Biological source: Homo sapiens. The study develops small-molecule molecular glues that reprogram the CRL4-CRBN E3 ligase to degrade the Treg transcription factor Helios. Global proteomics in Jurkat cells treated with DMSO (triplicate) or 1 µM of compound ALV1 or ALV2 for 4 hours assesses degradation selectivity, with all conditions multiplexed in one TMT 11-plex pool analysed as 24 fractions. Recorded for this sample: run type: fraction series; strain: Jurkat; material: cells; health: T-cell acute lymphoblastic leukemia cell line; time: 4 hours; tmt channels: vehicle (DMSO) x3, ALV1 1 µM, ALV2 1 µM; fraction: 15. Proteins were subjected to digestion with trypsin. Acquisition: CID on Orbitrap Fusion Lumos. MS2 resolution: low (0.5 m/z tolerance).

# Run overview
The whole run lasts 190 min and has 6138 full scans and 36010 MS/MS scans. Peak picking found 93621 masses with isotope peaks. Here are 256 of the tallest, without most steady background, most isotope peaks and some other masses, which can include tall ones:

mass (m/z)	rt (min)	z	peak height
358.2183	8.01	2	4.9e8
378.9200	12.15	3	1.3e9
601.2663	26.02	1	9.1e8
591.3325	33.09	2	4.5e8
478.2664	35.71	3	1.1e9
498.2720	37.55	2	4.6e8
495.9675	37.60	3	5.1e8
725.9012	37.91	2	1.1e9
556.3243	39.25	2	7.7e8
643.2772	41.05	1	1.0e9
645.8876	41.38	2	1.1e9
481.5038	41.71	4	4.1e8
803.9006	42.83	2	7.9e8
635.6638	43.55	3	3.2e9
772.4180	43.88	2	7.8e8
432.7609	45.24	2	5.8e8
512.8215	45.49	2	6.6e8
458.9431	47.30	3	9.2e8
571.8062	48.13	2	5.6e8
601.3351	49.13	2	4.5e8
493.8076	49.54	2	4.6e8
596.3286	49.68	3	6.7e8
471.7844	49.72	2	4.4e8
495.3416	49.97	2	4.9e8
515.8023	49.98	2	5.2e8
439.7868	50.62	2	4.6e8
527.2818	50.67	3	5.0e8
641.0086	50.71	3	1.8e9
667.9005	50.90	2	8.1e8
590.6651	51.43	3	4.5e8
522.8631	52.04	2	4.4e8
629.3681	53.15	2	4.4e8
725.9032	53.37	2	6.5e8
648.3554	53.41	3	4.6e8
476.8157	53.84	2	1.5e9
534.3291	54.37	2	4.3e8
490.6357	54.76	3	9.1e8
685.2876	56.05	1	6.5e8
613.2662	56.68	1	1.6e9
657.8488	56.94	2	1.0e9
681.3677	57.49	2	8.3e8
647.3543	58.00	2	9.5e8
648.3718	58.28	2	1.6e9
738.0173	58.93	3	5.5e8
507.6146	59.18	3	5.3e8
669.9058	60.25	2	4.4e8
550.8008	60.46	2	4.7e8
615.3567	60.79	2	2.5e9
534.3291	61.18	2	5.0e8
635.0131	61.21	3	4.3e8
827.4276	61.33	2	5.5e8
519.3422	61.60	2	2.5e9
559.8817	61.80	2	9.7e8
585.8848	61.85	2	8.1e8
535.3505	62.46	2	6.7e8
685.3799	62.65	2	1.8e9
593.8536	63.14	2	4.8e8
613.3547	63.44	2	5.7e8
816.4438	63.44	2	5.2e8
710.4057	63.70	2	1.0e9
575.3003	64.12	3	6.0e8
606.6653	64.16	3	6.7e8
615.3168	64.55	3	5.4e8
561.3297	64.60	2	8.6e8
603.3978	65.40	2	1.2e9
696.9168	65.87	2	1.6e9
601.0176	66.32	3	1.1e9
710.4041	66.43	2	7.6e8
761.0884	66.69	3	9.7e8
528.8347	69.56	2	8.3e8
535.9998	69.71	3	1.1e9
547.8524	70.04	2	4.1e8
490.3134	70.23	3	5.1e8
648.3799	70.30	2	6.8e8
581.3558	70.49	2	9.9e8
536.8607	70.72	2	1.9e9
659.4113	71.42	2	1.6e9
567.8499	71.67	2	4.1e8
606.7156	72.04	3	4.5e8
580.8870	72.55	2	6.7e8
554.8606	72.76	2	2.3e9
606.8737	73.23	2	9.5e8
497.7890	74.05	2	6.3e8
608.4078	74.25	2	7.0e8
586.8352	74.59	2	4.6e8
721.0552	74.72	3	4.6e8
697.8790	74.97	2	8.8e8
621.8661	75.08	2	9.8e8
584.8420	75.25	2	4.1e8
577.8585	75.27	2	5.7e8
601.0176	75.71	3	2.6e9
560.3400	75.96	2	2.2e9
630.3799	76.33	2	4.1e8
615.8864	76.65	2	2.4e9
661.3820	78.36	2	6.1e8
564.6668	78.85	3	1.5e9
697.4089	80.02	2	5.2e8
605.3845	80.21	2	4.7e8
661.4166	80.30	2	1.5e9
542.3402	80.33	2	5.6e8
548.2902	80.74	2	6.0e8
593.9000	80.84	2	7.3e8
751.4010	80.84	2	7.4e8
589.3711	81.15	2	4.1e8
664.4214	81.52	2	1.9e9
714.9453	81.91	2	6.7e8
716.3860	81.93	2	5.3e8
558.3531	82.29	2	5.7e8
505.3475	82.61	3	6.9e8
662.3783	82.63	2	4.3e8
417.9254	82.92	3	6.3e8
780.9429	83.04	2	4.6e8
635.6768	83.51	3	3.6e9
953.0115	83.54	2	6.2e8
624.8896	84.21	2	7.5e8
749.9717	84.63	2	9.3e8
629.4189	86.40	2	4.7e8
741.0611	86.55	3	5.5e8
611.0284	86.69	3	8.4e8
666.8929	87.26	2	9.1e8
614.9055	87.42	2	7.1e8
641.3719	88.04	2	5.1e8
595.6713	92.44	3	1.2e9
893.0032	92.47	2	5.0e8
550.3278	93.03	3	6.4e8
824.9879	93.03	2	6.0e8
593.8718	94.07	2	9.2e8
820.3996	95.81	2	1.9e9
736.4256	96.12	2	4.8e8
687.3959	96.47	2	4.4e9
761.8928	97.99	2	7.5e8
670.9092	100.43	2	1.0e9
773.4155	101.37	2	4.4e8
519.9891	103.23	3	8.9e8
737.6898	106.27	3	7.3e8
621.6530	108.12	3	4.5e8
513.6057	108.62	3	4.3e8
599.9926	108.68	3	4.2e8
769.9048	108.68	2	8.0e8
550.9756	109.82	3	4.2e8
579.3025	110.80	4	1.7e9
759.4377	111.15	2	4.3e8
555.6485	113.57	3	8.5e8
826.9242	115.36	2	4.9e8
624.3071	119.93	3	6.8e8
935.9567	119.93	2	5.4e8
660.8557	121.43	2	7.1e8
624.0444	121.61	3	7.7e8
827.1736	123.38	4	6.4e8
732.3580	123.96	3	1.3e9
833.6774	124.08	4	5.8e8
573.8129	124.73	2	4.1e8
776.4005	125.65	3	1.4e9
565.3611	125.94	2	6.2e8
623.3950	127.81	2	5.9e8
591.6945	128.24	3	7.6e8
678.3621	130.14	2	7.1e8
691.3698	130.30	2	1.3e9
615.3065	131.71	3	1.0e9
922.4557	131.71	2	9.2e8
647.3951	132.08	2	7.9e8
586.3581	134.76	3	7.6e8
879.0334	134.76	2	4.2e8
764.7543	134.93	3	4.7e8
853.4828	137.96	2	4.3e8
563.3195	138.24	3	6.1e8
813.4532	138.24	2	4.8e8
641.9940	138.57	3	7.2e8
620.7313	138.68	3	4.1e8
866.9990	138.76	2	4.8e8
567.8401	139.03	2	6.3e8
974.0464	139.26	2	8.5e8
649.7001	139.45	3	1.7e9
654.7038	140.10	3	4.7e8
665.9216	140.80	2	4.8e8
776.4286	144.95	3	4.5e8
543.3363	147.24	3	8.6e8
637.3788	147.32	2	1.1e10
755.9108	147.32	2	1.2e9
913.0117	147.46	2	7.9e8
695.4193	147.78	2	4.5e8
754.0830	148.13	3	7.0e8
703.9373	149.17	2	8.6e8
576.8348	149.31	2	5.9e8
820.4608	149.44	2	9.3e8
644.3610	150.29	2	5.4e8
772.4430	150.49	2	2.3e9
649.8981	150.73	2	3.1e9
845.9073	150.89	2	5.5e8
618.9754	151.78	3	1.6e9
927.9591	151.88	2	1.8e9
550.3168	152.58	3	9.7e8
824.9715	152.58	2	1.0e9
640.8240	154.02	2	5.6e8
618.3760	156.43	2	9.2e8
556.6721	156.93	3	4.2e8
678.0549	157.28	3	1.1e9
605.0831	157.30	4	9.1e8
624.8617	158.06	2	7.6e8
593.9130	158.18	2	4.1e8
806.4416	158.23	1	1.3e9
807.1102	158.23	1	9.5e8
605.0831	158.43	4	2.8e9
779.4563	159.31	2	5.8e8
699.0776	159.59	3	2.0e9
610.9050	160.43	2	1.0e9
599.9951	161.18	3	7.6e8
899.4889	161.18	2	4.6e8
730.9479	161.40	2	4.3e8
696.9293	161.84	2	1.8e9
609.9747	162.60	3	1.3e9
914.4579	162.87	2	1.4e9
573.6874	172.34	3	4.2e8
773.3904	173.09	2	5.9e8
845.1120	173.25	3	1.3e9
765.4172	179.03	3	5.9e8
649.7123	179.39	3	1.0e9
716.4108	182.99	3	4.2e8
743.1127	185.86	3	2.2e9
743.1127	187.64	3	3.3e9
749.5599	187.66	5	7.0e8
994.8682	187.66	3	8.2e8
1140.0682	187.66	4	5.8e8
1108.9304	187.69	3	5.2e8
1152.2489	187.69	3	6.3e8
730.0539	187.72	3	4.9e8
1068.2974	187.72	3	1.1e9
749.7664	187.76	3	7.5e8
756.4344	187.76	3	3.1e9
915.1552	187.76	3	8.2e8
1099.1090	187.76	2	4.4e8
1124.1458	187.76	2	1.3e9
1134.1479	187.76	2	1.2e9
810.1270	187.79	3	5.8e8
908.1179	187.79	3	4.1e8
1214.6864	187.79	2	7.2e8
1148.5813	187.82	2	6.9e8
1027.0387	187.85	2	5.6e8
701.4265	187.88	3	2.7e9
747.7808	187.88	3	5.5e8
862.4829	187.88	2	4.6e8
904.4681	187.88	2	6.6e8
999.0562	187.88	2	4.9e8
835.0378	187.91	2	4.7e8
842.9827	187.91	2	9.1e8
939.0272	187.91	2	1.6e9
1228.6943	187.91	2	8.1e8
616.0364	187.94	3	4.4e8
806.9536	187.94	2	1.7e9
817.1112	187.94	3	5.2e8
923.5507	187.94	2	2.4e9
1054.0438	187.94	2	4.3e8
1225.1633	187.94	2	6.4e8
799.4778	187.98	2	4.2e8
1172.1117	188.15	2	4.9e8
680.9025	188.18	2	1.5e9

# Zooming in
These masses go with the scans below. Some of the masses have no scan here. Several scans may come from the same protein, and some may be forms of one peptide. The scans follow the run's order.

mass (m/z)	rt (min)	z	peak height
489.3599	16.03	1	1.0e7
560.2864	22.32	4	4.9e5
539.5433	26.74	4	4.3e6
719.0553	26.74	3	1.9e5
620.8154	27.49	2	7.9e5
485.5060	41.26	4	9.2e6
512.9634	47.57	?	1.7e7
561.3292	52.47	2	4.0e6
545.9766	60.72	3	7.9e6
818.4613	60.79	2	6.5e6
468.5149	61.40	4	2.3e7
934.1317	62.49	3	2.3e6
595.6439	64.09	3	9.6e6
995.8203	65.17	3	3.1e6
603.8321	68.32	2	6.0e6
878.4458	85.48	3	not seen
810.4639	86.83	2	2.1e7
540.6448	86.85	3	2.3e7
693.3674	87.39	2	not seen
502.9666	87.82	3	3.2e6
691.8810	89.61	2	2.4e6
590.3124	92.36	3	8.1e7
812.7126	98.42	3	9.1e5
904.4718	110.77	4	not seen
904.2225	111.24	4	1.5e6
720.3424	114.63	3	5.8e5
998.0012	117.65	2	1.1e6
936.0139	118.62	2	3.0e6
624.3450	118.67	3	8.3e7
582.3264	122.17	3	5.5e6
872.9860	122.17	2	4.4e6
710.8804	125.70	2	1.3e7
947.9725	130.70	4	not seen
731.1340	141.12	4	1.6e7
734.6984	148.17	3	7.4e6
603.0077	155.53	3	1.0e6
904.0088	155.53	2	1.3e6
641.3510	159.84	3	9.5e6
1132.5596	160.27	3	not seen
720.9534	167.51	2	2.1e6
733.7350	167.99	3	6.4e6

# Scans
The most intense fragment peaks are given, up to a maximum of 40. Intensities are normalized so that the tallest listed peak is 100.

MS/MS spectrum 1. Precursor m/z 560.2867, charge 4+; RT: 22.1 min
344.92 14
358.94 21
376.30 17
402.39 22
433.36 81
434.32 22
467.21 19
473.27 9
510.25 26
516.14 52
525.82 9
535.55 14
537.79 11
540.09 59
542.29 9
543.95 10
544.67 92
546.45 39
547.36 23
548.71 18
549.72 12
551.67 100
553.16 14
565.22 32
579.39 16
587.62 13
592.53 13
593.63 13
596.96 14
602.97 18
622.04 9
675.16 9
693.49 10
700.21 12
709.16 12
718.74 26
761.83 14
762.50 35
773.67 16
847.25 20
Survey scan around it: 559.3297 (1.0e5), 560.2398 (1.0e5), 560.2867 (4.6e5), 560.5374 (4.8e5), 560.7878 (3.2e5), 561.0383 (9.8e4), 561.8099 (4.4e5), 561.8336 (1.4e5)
Candidate: [+229.1629]-TFTHSSSSHSQEM[+15.9949]LGK[+229.1629]
ID confidence: 99%
Peaks accounted for: b4²⁺ 358.94; y1 376.30; b5²⁺ 402.39; y2 433.36; y2 iso1 434.32; b12³⁺ 516.14; y3 546.45; b13³⁺ 565.22; b3 579.39; b9-H2O²⁺ 592.53; y10²⁺ 675.16; y4 693.49; b11²⁺ 709.16; y11²⁺ 718.74; y12²⁺ 761.83; b12²⁺ 773.67; b13²⁺ 847.25

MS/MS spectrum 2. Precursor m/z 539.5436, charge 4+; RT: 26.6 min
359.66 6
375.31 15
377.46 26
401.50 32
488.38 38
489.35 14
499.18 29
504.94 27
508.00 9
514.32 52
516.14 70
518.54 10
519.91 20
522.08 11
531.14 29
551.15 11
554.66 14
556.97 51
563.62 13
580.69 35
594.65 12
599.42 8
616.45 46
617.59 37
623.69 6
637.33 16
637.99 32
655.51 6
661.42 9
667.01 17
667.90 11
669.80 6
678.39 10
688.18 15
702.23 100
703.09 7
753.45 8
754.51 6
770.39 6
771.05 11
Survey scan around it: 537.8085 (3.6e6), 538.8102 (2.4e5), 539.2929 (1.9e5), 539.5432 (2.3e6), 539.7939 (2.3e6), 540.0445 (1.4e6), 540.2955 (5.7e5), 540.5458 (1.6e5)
Candidate: [+229.1629]-K[+229.1629]VDNDENEHQLSLR
ID confidence: 99%
Peaks accounted for: y3 375.31; y6²⁺ 377.46; b3²⁺ 401.50; y4 488.38; y4 iso1 489.35; y8²⁺ 499.18; b9³⁺ 514.32; b5²⁺ 516.14; b10³⁺ 556.97; y9²⁺ 563.62; b6²⁺ 580.69; b11³⁺ 594.65; y5-NH3 599.42; y5 616.45; b12³⁺ 623.69; b7²⁺ 637.33; b8²⁺ 702.23; y6 753.45; b9²⁺ 770.39

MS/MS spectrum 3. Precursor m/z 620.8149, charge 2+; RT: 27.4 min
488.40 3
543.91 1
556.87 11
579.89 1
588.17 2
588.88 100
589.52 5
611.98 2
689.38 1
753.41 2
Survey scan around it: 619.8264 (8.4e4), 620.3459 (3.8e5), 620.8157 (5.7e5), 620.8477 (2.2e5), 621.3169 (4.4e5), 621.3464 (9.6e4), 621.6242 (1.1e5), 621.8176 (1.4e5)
Candidate: [+229.1629]-M[+15.9949]M[+15.9949]NDSILR
ID confidence: 60%
Peaks accounted for: y4 488.40; precursor-H2O²⁺ 611.98; b4 753.41

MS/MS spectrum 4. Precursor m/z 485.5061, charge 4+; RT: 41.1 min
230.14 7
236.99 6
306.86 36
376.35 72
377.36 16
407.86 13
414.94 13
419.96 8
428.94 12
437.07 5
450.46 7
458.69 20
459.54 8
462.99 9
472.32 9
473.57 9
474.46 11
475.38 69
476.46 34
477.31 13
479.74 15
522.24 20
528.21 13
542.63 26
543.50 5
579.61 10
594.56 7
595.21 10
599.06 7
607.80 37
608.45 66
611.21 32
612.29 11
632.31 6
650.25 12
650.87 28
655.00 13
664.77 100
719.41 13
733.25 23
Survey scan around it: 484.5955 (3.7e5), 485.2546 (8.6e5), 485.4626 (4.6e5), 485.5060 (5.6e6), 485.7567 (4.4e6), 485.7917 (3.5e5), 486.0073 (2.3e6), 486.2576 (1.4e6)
Candidate: [+229.1629]-QNC[+57.0215]SHDWGIHVK[+229.1629]
ID confidence: 99%
Peaks accounted for: y3²⁺ 306.86; y1 376.35; y1 iso1 377.36; y8³⁺ 407.86; b5²⁺ 428.94; b2 472.32; y2 475.38; b11³⁺ or y11-H2O³⁺ 522.24; y11³⁺ 528.21; y7²⁺ 542.63; b7²⁺ 579.61; y3-H2O 594.56; b8²⁺ 607.80; y8²⁺ 611.21; b3 632.31; b9²⁺ 664.77; b4 719.41; b10²⁺ 733.25

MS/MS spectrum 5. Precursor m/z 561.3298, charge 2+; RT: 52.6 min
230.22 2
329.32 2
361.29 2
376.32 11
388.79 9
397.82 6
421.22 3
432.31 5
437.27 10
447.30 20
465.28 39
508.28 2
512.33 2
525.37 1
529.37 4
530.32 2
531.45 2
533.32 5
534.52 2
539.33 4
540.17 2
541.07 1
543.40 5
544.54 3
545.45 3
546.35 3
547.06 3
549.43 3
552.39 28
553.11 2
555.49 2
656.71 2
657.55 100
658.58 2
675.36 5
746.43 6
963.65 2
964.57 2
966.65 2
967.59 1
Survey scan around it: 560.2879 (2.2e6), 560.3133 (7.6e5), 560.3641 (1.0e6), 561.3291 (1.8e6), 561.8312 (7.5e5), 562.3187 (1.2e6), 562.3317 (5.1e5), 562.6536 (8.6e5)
Candidate: none found

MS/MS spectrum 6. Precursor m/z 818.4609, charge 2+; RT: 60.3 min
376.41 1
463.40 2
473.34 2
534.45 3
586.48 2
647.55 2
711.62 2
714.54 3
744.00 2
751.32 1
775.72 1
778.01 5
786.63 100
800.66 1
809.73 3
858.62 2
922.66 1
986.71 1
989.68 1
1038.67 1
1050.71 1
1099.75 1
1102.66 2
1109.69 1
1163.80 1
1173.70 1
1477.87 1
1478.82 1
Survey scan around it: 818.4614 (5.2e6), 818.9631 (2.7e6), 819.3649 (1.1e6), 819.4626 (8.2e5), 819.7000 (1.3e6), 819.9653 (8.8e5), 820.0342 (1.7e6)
Candidate: [+229.1629]-NELQM[+15.9949]QLASK[+229.1629]
ID confidence: 90%
Peaks accounted for: y1 376.41; y2 463.40; b2 473.34; y3 534.45; b3 586.48; y4 647.55; b4 714.54; precursor-H2O²⁺ 809.73; b7 1102.66; b8 1173.70

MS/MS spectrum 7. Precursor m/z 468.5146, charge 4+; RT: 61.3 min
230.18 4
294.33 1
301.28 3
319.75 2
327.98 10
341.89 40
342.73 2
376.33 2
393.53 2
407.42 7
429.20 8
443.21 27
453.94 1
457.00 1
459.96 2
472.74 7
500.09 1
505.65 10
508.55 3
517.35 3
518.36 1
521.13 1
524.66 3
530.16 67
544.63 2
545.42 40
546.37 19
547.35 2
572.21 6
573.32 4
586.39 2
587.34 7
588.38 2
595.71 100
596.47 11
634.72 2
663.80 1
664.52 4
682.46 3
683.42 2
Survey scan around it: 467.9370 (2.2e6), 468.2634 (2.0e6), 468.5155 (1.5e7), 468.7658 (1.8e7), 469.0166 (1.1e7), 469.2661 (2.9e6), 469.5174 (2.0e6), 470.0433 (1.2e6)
Candidate: [+229.1629]-APFHMDSLRPNK[+229.1629]
ID confidence: 99%
Peaks accounted for: b1 301.28; b4²⁺ 341.89; b5²⁺ 407.42; y9³⁺ 443.21; b7²⁺ 508.55; a3 517.35; y7²⁺ 530.16; b3 545.42; b3 iso1 546.37; y3 587.34; y3 iso1 588.38; y8²⁺ 595.71; b4 682.46; b4 iso1 683.42

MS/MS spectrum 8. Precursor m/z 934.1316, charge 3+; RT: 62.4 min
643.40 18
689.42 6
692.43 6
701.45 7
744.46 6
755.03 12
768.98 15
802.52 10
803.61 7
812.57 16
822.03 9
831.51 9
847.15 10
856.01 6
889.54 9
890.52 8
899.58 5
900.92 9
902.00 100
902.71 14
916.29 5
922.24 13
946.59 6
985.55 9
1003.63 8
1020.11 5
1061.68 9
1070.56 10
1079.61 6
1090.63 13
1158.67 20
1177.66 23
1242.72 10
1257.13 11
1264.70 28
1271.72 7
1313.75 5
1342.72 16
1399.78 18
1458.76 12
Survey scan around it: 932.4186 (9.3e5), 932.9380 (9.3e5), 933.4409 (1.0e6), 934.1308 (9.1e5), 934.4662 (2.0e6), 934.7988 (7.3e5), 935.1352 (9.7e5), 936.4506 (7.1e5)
Candidate: [+229.1629]-SPSSTLSGPDLAGHSSSATSTPEELR
ID confidence: 99%
Peaks accounted for: y5 643.40; b5 689.42; y13-H2O²⁺ 692.43; y13²⁺ 701.45; y6 744.46; b14²⁺ 768.98; b6 802.52; b15²⁺ 812.57; y16²⁺ 822.03; y7 831.51; b16-H2O²⁺ 847.15; b16²⁺ 856.01; b7 889.54; b17²⁺ 899.58; b8 946.59; b19²⁺ or y9-H2O 985.55; y9 1003.63; b20-H2O²⁺ 1020.11; b21-H2O²⁺ 1070.56; b21²⁺ 1079.61; y10 1090.63; b10 1158.67; y11 1177.66; y25²⁺ 1242.72; b24²⁺ 1257.13; y12 1264.70; b11 1271.72; b25²⁺ 1313.75; b12 1342.72; b13 1399.78; y14 1458.76

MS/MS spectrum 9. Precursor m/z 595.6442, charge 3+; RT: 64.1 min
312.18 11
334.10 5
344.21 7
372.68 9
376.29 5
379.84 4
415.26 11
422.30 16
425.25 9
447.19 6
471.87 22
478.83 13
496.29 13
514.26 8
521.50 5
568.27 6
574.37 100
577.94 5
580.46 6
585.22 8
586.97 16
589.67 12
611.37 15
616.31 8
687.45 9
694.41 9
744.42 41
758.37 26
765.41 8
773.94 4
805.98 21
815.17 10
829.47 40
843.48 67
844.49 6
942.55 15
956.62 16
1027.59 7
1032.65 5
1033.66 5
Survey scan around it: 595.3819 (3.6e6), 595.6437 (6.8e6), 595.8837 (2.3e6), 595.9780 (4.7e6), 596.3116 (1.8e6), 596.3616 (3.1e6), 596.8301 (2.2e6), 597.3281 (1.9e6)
Candidate: [+229.1629]-EQEAGVLAM[+15.9949]DALHR
ID confidence: 99%
Peaks accounted for: y2 312.18; b4²⁺ 344.21; b5²⁺ 372.68; y6²⁺ 379.84; y7²⁺ 415.26; b6²⁺ 422.30; y3 425.25; y8²⁺ 471.87; b7²⁺ 478.83; y4 496.29; b8²⁺ 514.26; y9²⁺ 521.50; y11²⁺ 585.22; precursor-H2O³⁺ 589.67; y5 611.37; b3 616.31; b4 687.45; b5 744.42; y6 758.37; b13²⁺ 805.98; y7 829.47; b6 843.48; b6 iso1 844.49; y8 942.55; b7 956.62; b8 1027.59

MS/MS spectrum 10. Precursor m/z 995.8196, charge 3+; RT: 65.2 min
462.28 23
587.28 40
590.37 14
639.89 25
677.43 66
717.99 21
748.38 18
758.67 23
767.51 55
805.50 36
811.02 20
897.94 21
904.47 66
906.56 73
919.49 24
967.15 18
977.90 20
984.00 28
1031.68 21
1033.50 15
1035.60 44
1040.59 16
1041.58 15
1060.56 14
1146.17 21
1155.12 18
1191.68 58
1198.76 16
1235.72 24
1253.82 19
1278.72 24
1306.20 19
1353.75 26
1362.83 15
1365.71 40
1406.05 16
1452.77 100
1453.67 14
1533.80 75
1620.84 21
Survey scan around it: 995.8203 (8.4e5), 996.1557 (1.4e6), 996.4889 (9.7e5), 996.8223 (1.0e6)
Candidate: [+229.1629]-SQSSEGVSSLSSSPSNSLETQSQSLSR
ID confidence: 99%
Peaks accounted for: y4 462.28; y5 590.37; b11²⁺ 639.89; y6 677.43; b13-H2O²⁺ 717.99; b5 748.38; y14-H2O²⁺ 758.67; y14²⁺ 767.51; y7 or b6 805.50; y15²⁺ 811.02; y17²⁺ 897.94; b7 904.47; y8 906.56; b17²⁺ 919.49; b18-H2O²⁺ 967.15; b19-H2O²⁺ 1031.68; y9 1035.60; b19²⁺ 1040.59; b9-H2O 1060.56; b21-H2O²⁺ 1146.17; b21²⁺ 1155.12; b10 1191.68; b22²⁺ 1198.76; y11 1235.72; b23-H2O²⁺ 1253.82; b11 1278.72; b24²⁺ 1306.20; b25-H2O²⁺ 1353.75; b25²⁺ 1362.83; b12 1365.71; b26²⁺ 1406.05; b13 1452.77; b13 iso1 1453.67; y14 1533.80; y15 1620.84

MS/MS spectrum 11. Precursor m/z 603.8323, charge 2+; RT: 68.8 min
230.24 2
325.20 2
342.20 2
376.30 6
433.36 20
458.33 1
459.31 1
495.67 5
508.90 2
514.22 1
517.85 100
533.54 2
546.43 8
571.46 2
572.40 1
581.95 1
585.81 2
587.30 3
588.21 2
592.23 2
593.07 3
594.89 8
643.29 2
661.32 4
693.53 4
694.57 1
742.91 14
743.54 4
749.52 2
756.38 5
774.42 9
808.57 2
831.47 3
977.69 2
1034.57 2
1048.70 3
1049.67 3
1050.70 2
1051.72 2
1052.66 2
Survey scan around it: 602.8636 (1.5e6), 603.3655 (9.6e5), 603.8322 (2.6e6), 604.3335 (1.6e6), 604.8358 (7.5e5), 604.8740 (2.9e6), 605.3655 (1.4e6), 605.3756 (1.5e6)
Candidate: TAPEDFLGK[+229.1629]
ID confidence: 99%
Peaks accounted for: y1 376.30; y2 433.36; b5 514.22; y7²⁺ 517.85; y3 546.43; precursor-H2O²⁺ 594.89; b6-H2O 643.29; b6 661.32; y4 693.53; y4 iso1 694.57; b7-H2O 756.38; b7 774.42; b8 831.47; y7 1034.57

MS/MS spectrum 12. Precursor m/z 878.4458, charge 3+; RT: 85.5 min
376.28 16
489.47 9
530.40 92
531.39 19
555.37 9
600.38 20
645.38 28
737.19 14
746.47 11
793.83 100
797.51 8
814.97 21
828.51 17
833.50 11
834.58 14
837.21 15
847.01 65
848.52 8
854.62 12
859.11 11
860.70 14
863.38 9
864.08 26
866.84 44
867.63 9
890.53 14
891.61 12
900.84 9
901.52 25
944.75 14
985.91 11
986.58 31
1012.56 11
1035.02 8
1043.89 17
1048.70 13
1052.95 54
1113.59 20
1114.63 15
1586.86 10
Candidate: [+229.1629]-ALQENDNVC[+57.0215]AQLSAGSTDPGK[+229.1629]
ID confidence: 90%
Peaks accounted for: y1 376.28; y3 530.40; y3 iso1 531.39; y4 645.38; b11²⁺ 737.19; y5 746.47; b12²⁺ 793.83; y6 833.50; b13²⁺ 837.21; b14-H2O²⁺ 863.38; y7 890.53; b15²⁺ 900.84; b16²⁺ 944.75; b17-H2O²⁺ 985.91; y9 1048.70; b18²⁺ 1052.95; b8 1113.59; b8 iso1 1114.63

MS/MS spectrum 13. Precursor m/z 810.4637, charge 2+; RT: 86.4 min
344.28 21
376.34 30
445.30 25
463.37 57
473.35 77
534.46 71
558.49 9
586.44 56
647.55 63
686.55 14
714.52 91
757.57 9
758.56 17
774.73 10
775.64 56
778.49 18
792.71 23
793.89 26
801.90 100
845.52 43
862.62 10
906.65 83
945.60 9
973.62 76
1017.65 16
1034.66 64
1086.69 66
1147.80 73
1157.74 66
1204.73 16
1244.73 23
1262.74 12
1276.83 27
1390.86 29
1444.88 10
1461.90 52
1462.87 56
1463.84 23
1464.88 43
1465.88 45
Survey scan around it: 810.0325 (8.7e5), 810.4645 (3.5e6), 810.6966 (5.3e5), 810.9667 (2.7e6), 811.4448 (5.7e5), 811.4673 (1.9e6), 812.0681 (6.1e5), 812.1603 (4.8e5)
Against scan 6, the neutral mass is about 15.99 Da lighter. Shared peaks include scan 6's b2, b3, b4, y1, y2, y3 and y4. Moved by the same mass: scan 6's b7 to 1086.69, b8 to 1157.74.
Candidate: [+229.1629]-NELQMQLASK[+229.1629]
ID confidence: 99%
Peaks accounted for: b1 344.28; y1 376.34; a2 445.30; y2 463.37; b2 473.35; y3 534.46; a3 558.49; b3 586.44; y4 647.55; a4 686.55; b4 714.52; y5-H2O 757.57; y5-NH3 758.56; y5 775.64; precursor-H2O²⁺ 801.90; b5 845.52; y6 906.65; a6 945.60; b6 973.62; y7-NH3 1017.65; y7 1034.66; b7 1086.69; y8 1147.80; b8 1157.74; b9 1244.73; y9 1276.83

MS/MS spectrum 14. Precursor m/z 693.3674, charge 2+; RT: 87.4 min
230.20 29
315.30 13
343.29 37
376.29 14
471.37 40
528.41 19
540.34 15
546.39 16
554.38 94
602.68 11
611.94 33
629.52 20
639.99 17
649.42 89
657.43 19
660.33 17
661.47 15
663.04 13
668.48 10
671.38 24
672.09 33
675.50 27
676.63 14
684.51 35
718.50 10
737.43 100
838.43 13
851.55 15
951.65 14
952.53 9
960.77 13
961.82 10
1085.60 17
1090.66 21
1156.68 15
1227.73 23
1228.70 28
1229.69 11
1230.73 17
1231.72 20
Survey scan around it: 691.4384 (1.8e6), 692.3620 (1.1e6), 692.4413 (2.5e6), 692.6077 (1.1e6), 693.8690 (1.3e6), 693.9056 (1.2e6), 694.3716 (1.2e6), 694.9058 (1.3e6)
Candidate: [+229.1629]-ASFSDTLRPY
ID confidence: 99%
Peaks accounted for: b8²⁺ 554.38; y5 649.42; precursor-H2O²⁺ 684.51; b5 737.43; b6 838.43; y7 851.55; b7 951.65; b7 iso1 952.53; y9 1085.60; b8-NH3 1090.66

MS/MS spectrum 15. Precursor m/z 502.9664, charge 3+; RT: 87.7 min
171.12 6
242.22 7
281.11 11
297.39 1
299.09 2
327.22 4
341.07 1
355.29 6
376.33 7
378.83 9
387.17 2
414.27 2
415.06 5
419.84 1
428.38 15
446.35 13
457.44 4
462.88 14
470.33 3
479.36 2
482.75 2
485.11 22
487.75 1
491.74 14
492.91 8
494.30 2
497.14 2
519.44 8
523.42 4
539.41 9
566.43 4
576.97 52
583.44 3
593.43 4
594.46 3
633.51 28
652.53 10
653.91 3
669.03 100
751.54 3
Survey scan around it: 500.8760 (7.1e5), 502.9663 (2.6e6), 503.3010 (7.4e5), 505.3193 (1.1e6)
Candidate: AVAIDLPGLGHSK[+229.1629]
ID confidence: 99%
Peaks accounted for: b2 171.12; b3 242.22; b4 355.29; y1 376.33; y6²⁺ 414.27; y2-NH3 or y11³⁺ 446.35; y7²⁺ 462.88; b5 470.33; y8²⁺ 519.44; b12²⁺ 566.43; y9²⁺ 576.97; b6 583.44; y10²⁺ 633.51; y11²⁺ 669.03

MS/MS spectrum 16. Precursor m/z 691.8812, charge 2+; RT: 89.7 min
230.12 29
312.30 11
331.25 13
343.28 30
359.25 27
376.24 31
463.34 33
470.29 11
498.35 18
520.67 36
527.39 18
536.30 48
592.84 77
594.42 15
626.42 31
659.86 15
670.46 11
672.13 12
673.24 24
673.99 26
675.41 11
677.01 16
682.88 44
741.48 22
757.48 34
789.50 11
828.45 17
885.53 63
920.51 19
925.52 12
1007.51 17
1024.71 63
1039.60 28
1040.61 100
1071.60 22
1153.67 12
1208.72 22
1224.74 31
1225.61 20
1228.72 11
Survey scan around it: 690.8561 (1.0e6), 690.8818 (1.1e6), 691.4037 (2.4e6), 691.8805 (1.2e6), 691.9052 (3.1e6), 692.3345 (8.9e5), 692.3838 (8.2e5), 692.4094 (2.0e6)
Candidate: VVLWGSDYSK[+229.1629]
ID confidence: 99%
Peaks accounted for: b3 312.30; y1-NH3 359.25; y1 376.24; y2 463.34; a4 470.29; b4 498.35; a5 or y7-H2O²⁺ 527.39; y7²⁺ 536.30; y8²⁺ 592.84; y3 626.42; precursor-H2O²⁺ 682.88; y4 741.48; b7 757.48; y5 828.45; y6 885.53; b8 920.51; b9 1007.51; y7 1071.60

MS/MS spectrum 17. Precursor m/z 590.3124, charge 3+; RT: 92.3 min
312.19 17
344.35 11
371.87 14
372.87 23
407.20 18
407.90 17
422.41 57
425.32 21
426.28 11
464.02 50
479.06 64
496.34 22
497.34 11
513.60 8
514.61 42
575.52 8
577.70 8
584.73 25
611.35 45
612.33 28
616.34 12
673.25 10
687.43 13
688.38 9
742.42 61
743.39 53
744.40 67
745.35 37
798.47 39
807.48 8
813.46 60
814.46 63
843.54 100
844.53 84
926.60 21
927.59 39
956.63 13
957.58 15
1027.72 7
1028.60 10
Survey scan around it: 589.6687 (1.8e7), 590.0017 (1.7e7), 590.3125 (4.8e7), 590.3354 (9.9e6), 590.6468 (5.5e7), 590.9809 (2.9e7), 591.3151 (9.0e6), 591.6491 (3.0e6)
Compared with scan 9, this peptide measures about 16.00 Da lighter. Recurring here: scan 9's b7, b7²⁺, b8, b8²⁺, y2, y3, y4 and y5. Shifted by that mass, divided by the ion's charge: scan 9's y6 to 742.42, y6²⁺ to 371.87, y7 to 813.46, y7²⁺ to 407.20, y8 to 926.60.
Candidate: [+229.1629]-EQEAGVLAMDALHR
ID confidence: 99%
Peaks accounted for: y2 312.19; b4²⁺ 344.35; y6²⁺ 371.87; b5²⁺ 372.87; y7²⁺ 407.20; y3 425.32; y8²⁺ 464.02; b7²⁺ 479.06; y4 496.34; y9²⁺ 513.60; b8²⁺ 514.61; y11²⁺ 577.70; precursor-H2O³⁺ 584.73; y5 611.35; b3 616.34; b11²⁺ 673.25; b4 687.43; y6 742.42; b5 744.40; b5 iso1 745.35; y7 813.46; b6 843.54; y8 926.60; b7 956.63; b8 1027.72

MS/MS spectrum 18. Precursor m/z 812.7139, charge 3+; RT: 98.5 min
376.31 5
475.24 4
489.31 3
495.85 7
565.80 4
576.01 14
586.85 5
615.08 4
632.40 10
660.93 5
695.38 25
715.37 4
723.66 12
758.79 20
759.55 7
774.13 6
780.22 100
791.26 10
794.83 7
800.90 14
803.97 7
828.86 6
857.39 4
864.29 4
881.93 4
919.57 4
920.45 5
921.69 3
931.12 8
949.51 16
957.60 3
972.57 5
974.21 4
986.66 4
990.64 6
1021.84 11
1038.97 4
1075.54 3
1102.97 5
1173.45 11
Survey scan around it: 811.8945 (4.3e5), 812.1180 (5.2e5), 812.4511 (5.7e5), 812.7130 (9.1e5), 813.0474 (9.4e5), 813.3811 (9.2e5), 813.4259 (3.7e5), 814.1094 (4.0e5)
Candidate: [+229.1629]-HGSPTAPIC[+57.0215]LGS[+79.9663]PEFTDQGR
ID confidence: 99%
Peaks accounted for: y4 475.24; b8²⁺ 495.85; b9²⁺ 576.01; b10²⁺ 632.40; b11²⁺ 660.93; b12-H3PO4²⁺ 695.38; y12²⁺ or y6 723.66; precursor-H3PO4³⁺ 780.22; y14²⁺ 828.86; b14²⁺ 857.39; b15-H3PO4²⁺ 881.93; b15²⁺ 931.12; y8 949.51; y19-H3PO4²⁺ 986.66; b8 990.64; b17²⁺ 1038.97; y10-H3PO4 1075.54; b18²⁺ 1102.97; y10 1173.45

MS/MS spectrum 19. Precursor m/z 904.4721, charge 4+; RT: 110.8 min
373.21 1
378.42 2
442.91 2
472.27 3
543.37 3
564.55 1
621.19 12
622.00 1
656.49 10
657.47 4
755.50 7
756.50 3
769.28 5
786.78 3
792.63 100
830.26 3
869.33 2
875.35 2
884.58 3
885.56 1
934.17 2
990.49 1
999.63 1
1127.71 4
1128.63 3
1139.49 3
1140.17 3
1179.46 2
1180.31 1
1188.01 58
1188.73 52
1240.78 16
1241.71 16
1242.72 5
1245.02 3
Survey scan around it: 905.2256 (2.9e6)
Candidate: [+229.1629]-GGQAIVEDQIPPSNLETVPVEN[+0.9840]NHGFHEK[+229.1629]
ID confidence: 35%
Lower-ranked matches: [+229.1629]-GGQAIVEDQIPPSNLETVPVENN[+0.9840]HGFHEK[+229.1629], probability 35%; [+229.1629]-GGQAIVEDQIPPSNLETVPVENNHGFHEK[+229.1629] selected as M+1, probability 5%
Fragments explained for the leading candidate: b6²⁺ 378.42; b3 472.27; b4 543.37; b10²⁺ 621.19; b5 656.49; b5 iso1 657.47; b6 755.50; b6 iso1 756.50; y19³⁺ 792.63; y20³⁺ 830.26; b7 884.58; b7 iso1 885.56; b8 999.63; b9 1127.71; y18²⁺ 1139.49; y19²⁺ 1188.01; b10 1240.78; y20²⁺ 1245.02

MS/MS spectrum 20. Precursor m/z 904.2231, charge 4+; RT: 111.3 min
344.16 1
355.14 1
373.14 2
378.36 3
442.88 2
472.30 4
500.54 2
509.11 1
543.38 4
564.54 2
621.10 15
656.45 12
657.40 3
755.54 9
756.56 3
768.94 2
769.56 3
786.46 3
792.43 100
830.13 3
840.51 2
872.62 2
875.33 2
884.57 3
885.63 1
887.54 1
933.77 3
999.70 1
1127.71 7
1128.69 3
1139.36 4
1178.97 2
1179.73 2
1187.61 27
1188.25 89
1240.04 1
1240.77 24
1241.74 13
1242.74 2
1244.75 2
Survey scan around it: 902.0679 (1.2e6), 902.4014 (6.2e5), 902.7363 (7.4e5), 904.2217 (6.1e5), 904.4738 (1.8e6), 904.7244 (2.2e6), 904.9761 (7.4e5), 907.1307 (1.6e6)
Candidate: [+229.1629]-GGQAIVEDQIPPSNLETVPVENNHGFHEK[+229.1629]
ID confidence: 90%
Peaks accounted for: b6²⁺ 378.36; b7²⁺ 442.88; b3 472.30; b4 543.38; b10²⁺ 621.10; b5 656.45; b5 iso1 657.40; b6 755.54; b6 iso1 756.56; y11²⁺ 768.94; y19³⁺ 792.43; y20³⁺ 830.13; b15²⁺ 875.33; b7 884.57; b7 iso1 885.63; y14²⁺ 933.77; b9 1127.71; y18²⁺ 1139.36; y19²⁺ 1187.61; b10 1240.77; b10 iso1 1241.74

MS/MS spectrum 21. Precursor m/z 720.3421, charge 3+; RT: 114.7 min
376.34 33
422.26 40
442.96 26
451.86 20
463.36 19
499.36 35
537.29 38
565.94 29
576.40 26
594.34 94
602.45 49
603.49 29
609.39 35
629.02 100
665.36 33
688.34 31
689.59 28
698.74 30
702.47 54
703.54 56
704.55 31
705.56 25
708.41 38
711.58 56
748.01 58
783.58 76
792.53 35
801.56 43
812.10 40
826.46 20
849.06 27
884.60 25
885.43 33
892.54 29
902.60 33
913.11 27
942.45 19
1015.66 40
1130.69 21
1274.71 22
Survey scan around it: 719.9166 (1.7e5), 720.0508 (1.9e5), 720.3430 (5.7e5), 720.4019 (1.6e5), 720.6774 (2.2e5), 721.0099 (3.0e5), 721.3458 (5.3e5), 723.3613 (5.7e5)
Candidate: [+229.1629]-TLEDLTLDSGYGAGDSC[+57.0215]R
ID confidence: 99%
Peaks accounted for: y3 422.26; b6²⁺ 451.86; y4 537.29; b8²⁺ 565.94; y5-H2O 576.40; y5 594.34; b9²⁺ 609.39; b10-H2O²⁺ or y12²⁺ 629.02; y6 665.36; b4 688.34; b12²⁺ 748.01; b13²⁺ 783.58; b5 801.56; b14²⁺ 812.10; b6-H2O 884.60; y8 885.43; b6 902.60; b16²⁺ 913.11; y9 942.45; b7 1015.66; b8 1130.69; b10 1274.71

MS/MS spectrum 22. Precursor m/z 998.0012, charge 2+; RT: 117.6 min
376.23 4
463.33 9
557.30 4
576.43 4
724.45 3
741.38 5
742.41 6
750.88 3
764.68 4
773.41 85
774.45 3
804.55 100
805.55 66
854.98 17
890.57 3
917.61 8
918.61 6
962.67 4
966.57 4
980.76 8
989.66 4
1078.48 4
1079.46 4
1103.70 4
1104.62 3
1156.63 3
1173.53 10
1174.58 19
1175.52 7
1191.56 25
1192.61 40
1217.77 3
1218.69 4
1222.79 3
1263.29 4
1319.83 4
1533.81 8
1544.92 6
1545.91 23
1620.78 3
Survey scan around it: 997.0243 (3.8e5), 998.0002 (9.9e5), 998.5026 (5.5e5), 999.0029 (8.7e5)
Candidate: DTAYPETNDAIPMISK[+229.1629]
ID confidence: 99%
Peaks accounted for: y1 376.23; y2 463.33; y3 576.43; y11²⁺ 724.45; y12²⁺ 773.41; y5 804.55; y5 iso1 805.55; y6 917.61; b10 1078.48; y8 1103.70; y8 iso1 1104.62; b11-H2O 1173.53; b11-NH3 1174.58; b11-NH3 iso1 1175.52; b11 1191.56; y9 1217.77; y12 1544.92

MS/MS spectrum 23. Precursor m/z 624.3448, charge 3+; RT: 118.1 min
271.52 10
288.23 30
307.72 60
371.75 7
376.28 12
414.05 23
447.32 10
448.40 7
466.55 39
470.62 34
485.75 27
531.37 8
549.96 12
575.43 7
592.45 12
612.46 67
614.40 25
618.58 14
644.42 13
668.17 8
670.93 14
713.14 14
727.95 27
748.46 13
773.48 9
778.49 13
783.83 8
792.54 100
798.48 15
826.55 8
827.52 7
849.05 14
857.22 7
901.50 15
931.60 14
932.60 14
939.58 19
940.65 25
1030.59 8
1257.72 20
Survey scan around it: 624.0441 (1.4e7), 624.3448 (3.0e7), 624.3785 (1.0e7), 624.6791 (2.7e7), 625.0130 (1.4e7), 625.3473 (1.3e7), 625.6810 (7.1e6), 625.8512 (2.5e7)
Candidate: [+229.1629]-RLDQVEQELNELR
ID confidence: 99%
Peaks accounted for: y2 288.23; b3²⁺ 307.72; b4²⁺ 371.75; b6²⁺ 485.75; y4 531.37; b7²⁺ 549.96; b3 or b8²⁺ 614.40; precursor-H2O³⁺ 618.58; y5 644.42; b9²⁺ 670.93; b10²⁺ 727.95; y6 773.48; b11²⁺ 792.54; b12²⁺ 849.05; y7 901.50; y8 1030.59; y10 1257.72

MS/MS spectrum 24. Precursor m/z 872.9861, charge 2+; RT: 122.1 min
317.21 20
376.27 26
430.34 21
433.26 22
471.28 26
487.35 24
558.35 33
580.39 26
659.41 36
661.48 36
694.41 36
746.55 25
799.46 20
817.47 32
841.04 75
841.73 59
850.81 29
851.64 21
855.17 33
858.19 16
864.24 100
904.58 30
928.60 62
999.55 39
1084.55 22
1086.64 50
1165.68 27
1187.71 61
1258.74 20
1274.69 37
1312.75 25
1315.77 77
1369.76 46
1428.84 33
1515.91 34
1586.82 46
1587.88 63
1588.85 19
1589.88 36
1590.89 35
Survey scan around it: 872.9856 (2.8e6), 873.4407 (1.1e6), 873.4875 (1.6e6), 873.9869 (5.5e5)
Candidate: [+229.1629]-SLGATSASFNFGK[+229.1629]
ID confidence: 99%
Peaks accounted for: b1 317.21; y1 376.27; b2 430.34; y2 433.26; b3 487.35; b4 558.35; y3 580.39; b5 659.41; y4 694.41; b6 746.55; b7-H2O 799.46; b7 817.47; y5 841.73; precursor-H2O²⁺ 864.24; b8 904.58; y6 928.60; y7 999.55; y8 1086.64; b10 1165.68; y9 1187.71; y10 1258.74; b11 1312.75; y11 1315.77; b12 1369.76; y12 1428.84

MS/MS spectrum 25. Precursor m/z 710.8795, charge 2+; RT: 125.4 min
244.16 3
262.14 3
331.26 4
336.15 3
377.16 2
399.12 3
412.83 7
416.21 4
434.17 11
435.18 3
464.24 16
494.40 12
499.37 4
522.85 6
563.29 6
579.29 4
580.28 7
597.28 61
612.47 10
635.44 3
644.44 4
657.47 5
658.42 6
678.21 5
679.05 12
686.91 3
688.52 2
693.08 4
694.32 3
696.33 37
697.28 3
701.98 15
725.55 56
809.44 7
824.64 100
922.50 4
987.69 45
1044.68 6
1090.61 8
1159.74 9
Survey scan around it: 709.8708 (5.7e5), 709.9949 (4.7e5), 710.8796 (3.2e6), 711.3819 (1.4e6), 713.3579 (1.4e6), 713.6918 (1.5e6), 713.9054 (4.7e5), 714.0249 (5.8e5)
Candidate: [+229.1629]-TPALIVYGDQD
ID confidence: 99%
Peaks accounted for: y2-H2O 244.16; y2 262.14; b1 331.26; y3 377.16; y4-H2O 416.21; y4 434.17; y4 iso1 435.18; b3 499.37; y5-H2O 579.29; y5-NH3 580.28; y5 597.28; b4 612.47; y6 696.33; y6 iso1 697.28; precursor-H2O²⁺ 701.98; b5 725.55; y7 809.44; b6 824.64; y8 922.50; b7 987.69; b8 1044.68; y10 1090.61; b9 1159.74

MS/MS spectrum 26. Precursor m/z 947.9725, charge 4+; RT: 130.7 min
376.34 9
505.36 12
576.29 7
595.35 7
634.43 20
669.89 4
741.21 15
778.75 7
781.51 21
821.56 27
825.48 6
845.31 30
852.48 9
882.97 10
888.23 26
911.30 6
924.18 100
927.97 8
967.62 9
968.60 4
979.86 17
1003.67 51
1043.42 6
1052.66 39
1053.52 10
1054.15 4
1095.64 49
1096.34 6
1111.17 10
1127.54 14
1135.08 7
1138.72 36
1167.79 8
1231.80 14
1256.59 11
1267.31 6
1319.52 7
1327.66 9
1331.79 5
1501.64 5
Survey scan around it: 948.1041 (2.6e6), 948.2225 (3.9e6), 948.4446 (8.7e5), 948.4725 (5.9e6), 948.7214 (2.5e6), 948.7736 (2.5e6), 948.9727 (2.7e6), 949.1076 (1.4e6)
Candidate: [+229.1629]-HIDIHPENTHILDGNAVDLQAEC[+57.0215]DAFEEK[+229.1629]
ID confidence: 99%
Peaks accounted for: y1 376.34; y2 505.36; b3 595.35; y3 634.43; b16³⁺ 669.89; b18³⁺ 741.21; b19³⁺ 778.75; y4 781.51; b20³⁺ 821.56; b12²⁺ 825.48; b21³⁺ 845.31; y5 852.48; b13²⁺ 882.97; b22³⁺ 888.23; y6 967.62; b24³⁺ 979.86; b25³⁺ 1003.67; b26³⁺ 1052.66; b27³⁺ 1095.64; b18²⁺ 1111.17; y7 1127.54; b28³⁺ 1138.72; b19²⁺ 1167.79; b20²⁺ 1231.80; y8 1256.59; b21²⁺ 1267.31; y9 1327.66; b22²⁺ 1331.79

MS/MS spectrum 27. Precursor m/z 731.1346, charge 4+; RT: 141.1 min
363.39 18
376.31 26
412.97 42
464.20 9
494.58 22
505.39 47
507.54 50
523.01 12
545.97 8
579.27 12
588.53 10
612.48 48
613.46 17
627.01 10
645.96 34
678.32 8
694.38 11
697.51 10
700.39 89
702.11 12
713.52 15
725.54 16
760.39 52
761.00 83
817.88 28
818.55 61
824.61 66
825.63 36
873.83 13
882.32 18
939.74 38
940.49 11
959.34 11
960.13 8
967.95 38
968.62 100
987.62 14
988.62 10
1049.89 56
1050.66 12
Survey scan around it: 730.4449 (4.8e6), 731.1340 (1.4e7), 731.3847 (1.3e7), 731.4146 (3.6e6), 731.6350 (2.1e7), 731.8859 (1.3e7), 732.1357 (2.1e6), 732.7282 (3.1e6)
Against scan 25, this peptide measures about 1500.76 Da heavier. Shared peaks include that scan's b4, b5, b6 and b7.
Candidate: [+229.1629]-TPALIVYGDQDPM[+15.9949]GQTSFEHLK[+229.1629]
ID confidence: 90%
Peaks accounted for: y1 376.31; y11³⁺ 507.54; b8²⁺ 523.01; y7²⁺ or y12³⁺ 545.97; y13³⁺ 588.53; b4 612.48; b4 iso1 613.46; y14³⁺ 627.01; y15³⁺ 645.96; a5 697.51; y16³⁺ 700.39; b11²⁺ 702.11; b5 725.54; y11²⁺ 760.39; y12²⁺ 817.88; b6 824.61; b6 iso1 825.63; y13²⁺ 882.32; y14²⁺ 939.74; y15²⁺ 967.95; b7 987.62; b7 iso1 988.62; y16²⁺ 1049.89

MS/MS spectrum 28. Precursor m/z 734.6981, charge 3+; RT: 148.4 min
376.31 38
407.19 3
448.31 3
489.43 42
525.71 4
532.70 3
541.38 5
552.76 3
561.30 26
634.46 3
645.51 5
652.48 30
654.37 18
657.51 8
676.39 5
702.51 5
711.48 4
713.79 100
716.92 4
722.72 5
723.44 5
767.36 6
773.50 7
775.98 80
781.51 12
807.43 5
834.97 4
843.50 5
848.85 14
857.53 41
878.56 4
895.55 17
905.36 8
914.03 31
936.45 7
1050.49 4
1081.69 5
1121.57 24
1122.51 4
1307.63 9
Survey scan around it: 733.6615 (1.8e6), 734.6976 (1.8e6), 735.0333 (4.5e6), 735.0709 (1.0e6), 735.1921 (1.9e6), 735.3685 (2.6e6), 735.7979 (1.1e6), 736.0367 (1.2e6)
Candidate: [+229.1629]-ESTEMENAWNEYLK[+229.1629]
ID confidence: 99%
Peaks accounted for: y1 376.31; y5²⁺ 448.31; y2 489.43; b7²⁺ 525.71; y6²⁺ 541.38; b8²⁺ 561.30; b9-H2O²⁺ 645.51; y3 652.48; b9²⁺ 654.37; b4 676.39; b10-H2O²⁺ 702.51; b10²⁺ 711.48; b11²⁺ 775.98; y4 781.51; b5 807.43; b12-H2O²⁺ or b12-NH3²⁺ 848.85; b12²⁺ 857.53; y5-NH3 878.56; y5 895.55; b13²⁺ 914.03; b6 936.45; b7 1050.49; y6 1081.69; b8 1121.57; b8 iso1 1122.51; b9 1307.63

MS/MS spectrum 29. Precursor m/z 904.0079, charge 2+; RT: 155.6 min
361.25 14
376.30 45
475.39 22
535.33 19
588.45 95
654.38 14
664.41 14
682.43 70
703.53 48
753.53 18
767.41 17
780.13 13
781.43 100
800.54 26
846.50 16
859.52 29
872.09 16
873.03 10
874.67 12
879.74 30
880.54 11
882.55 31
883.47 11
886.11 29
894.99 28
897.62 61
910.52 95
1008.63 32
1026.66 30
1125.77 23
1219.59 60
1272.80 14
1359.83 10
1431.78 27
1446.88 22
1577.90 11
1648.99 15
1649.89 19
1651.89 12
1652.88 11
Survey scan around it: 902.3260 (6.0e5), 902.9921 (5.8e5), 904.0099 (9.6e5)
Candidate: [+229.1629]-MSSFVEPPDIVK[+229.1629]
ID confidence: 99%
Peaks accounted for: b1 361.25; y1 376.30; y2 475.39; b3 535.33; y3 588.45; a4 654.38; b4-H2O 664.41; b4 682.43; y4 703.53; a5 753.53; b5 781.43; y5 800.54; a6 882.55; precursor-H2O²⁺ 894.99; y6 897.62; b6 910.52; y7 1026.66; y8 1125.77; b9 1219.59; y9 1272.80; y10 1359.83; b11 1431.78; y11 1446.88

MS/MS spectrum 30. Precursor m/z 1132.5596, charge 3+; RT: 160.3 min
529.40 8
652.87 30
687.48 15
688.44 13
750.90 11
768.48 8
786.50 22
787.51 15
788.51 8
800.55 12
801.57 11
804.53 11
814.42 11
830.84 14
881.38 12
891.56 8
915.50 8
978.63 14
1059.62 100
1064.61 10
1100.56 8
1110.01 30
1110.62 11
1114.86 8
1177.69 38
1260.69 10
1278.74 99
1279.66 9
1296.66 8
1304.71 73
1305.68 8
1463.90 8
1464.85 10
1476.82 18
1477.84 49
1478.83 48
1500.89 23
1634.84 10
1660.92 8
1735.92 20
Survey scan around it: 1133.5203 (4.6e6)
Candidate: [+229.1629]-SLC[+57.0215]VDPYLTPC[+57.0215]VTC[+57.0215]PVPTQSGQENSK[+229.1629]
ID confidence: 90%
Peaks accounted for: y10²⁺ 652.87; y12²⁺ 750.90; b11²⁺ 768.48; b5-H2O 786.50; b5 804.53; y13²⁺ 830.84; y14²⁺ 881.38; y6 891.56; y7 978.63; y17²⁺ 1059.62; b7 1064.61; y18²⁺ 1110.01; b8 1177.69; b9-H2O 1260.69; b9 1278.74; b9 iso1 1279.66; y21²⁺ 1296.66; y10 1304.71; y10 iso1 1305.68; y12 1500.89; b12 1634.84; y13 1660.92; b13 1735.92

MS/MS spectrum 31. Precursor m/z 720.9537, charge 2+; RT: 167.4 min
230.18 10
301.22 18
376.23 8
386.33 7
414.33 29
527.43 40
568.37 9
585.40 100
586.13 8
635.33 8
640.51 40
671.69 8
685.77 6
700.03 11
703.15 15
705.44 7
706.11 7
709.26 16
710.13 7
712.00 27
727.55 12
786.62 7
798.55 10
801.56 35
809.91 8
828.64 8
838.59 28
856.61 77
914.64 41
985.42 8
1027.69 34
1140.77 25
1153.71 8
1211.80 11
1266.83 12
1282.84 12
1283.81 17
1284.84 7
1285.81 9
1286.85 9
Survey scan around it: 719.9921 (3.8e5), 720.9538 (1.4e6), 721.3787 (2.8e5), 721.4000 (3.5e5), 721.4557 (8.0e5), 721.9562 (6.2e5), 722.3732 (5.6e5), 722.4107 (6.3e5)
Candidate: [+229.1629]-ALLLSEPSLLR
ID confidence: 99%
Peaks accounted for: b1 301.22; a2 386.33; b2 414.33; b3 527.43; y5-NH3 568.37; y5 585.40; b4 640.51; precursor-H2O²⁺ 712.00; b5 727.55; y7 801.56; a6 828.64; b6-H2O 838.59; b6 856.61; y8 914.64; y9 1027.69; y10 1140.77; b9 1153.71; b10 1266.83

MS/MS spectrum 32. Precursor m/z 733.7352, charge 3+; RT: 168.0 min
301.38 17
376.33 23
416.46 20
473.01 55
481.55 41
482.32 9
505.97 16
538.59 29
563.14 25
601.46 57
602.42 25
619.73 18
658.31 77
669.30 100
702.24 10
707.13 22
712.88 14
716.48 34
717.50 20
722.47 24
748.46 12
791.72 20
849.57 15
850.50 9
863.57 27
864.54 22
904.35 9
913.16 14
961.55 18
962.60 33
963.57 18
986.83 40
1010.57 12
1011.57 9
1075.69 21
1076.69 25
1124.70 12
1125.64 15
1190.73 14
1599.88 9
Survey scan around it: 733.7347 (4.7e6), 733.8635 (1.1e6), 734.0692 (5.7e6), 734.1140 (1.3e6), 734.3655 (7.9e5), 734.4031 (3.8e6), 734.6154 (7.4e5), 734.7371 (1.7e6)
Candidate: [+229.1629]-AAYNVTLLNFM[+15.9949]DPQK[+229.1629]
ID confidence: 99%
Peaks accounted for: y3²⁺ or b1 301.38; y1 376.33; b7-H2O²⁺ 473.01; b7²⁺ 481.55; y6²⁺ 505.97; b8²⁺ 538.59; y7²⁺ 563.14; y3 601.46; y3 iso1 602.42; y8²⁺ 619.73; b10²⁺ 669.30; y4 716.48; y4 iso1 717.50; b5 748.46; b6 849.57; b6 iso1 850.50; y5 863.57; b7 962.60; b7 iso1 963.57; y6 1010.57; y6 iso1 1011.57; b8 1075.69; y7 1124.70

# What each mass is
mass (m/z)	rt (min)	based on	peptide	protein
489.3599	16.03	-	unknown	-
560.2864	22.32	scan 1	[+229.1629]-TFTHSSSSHSQEM[+15.9949]LGK[+229.1629]	ZBTB44
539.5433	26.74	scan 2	[+229.1629]-K[+229.1629]VDNDENEHQLSLR	NPM1
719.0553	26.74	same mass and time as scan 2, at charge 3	[+229.1629]-K[+229.1629]VDNDENEHQLSLR	NPM1
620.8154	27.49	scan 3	[+229.1629]-M[+15.9949]M[+15.9949]NDSILR (uncertain)	RIGI, if the peptide is right
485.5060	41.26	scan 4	[+229.1629]-QNC[+57.0215]SHDWGIHVK[+229.1629]	RIGI
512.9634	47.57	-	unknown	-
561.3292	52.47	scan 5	unknown	-
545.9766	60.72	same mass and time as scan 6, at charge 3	[+229.1629]-NELQM[+15.9949]QLASK[+229.1629]	ROCK1
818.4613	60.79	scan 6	[+229.1629]-NELQM[+15.9949]QLASK[+229.1629]	ROCK1
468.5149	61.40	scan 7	[+229.1629]-APFHMDSLRPNK[+229.1629]	TRIM38
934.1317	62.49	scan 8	[+229.1629]-SPSSTLSGPDLAGHSSSATSTPEELR	PRR36
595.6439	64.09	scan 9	[+229.1629]-EQEAGVLAM[+15.9949]DALHR	BTAF1
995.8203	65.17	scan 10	[+229.1629]-SQSSEGVSSLSSSPSNSLETQSQSLSR	UBE4B
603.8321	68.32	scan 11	TAPEDFLGK[+229.1629]	THOC1
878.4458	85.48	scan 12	[+229.1629]-ALQENDNVC[+57.0215]AQLSAGSTDPGK[+229.1629]	CNOT10
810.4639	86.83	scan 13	[+229.1629]-NELQMQLASK[+229.1629]	ROCK1
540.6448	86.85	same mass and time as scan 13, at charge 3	[+229.1629]-NELQMQLASK[+229.1629]	ROCK1
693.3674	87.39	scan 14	[+229.1629]-ASFSDTLRPY	TRIM38
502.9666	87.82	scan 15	AVAIDLPGLGHSK[+229.1629]	ABHD14B
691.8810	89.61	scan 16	VVLWGSDYSK[+229.1629]	EML2
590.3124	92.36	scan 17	[+229.1629]-EQEAGVLAMDALHR	BTAF1
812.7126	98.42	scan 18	[+229.1629]-HGSPTAPIC[+57.0215]LGS[+79.9663]PEFTDQGR	PLEKHA7
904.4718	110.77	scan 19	[+229.1629]-GGQAIVEDQIPPSNLETVPVEN[+0.9840]NHGFHEK[+229.1629] (only a guess)	NDUFV3, if the peptide is right
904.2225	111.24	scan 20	[+229.1629]-GGQAIVEDQIPPSNLETVPVENNHGFHEK[+229.1629]	NDUFV3
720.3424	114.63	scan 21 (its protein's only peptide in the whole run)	[+229.1629]-TLEDLTLDSGYGAGDSC[+57.0215]R	ABTB2 (rests on one peptide)
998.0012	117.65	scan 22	DTAYPETNDAIPMISK[+229.1629]	SMC3
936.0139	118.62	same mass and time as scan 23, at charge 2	[+229.1629]-RLDQVEQELNELR	SMC3
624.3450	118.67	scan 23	[+229.1629]-RLDQVEQELNELR	SMC3
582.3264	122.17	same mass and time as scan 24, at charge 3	[+229.1629]-SLGATSASFNFGK[+229.1629]	NUP50
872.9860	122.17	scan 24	[+229.1629]-SLGATSASFNFGK[+229.1629]	NUP50
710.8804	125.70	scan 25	[+229.1629]-TPALIVYGDQD	ABHD14B
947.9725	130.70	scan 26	[+229.1629]-HIDIHPENTHILDGNAVDLQAEC[+57.0215]DAFEEK[+229.1629]	GNPDA1
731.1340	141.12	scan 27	[+229.1629]-TPALIVYGDQDPM[+15.9949]GQTSFEHLK[+229.1629]	ABHD14B
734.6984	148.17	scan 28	[+229.1629]-ESTEMENAWNEYLK[+229.1629]	PLEKHA7
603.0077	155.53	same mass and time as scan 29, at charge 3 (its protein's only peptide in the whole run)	[+229.1629]-MSSFVEPPDIVK[+229.1629]	PHF2 (rests on one peptide)
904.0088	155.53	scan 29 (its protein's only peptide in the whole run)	[+229.1629]-MSSFVEPPDIVK[+229.1629]	PHF2 (rests on one peptide)
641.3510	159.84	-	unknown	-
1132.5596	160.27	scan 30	[+229.1629]-SLC[+57.0215]VDPYLTPC[+57.0215]VTC[+57.0215]PVPTQSGQENSK[+229.1629]	BTAF1
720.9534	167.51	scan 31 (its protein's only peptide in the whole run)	[+229.1629]-ALLLSEPSLLR	FAAP24 (rests on one peptide)
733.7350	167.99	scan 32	[+229.1629]-AAYNVTLLNFM[+15.9949]DPQK[+229.1629]	FTO

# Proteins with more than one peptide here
- Scans 7 and 14: 2 peptides of E3 ubiquitin-protein ligase TRIM38 (TRIM38, O00635). These scans cover residues 64-75 and 440-449 of its 465 residues.
- Scans 9, 17 and 30: 2 peptides of TATA-binding protein-associated factor 172 (BTAF1, O14981). These scans cover residues 926-951 and 1481-1494 of its 1849 residues.
- Scans 15, 25 and 27: 3 peptides of Putative protein-lysine deacylase ABHD14B (ABHD14B, Q96IU4). These scans cover residues 64-76 and 152-173 of its 210 residues.
- Scans 18 and 28: 2 peptides of Pleckstrin homology domain-containing family A member 7 (PLEKHA7, Q6IQ23). These scans cover residues 534-553 and 767-780 of its 1121 residues.
- Scans 22 and 23: 2 peptides of Structural maintenance of chromosomes protein 3 (SMC3, Q9UQE7). These scans cover residues 597-612 and 839-851 of its 1217 residues.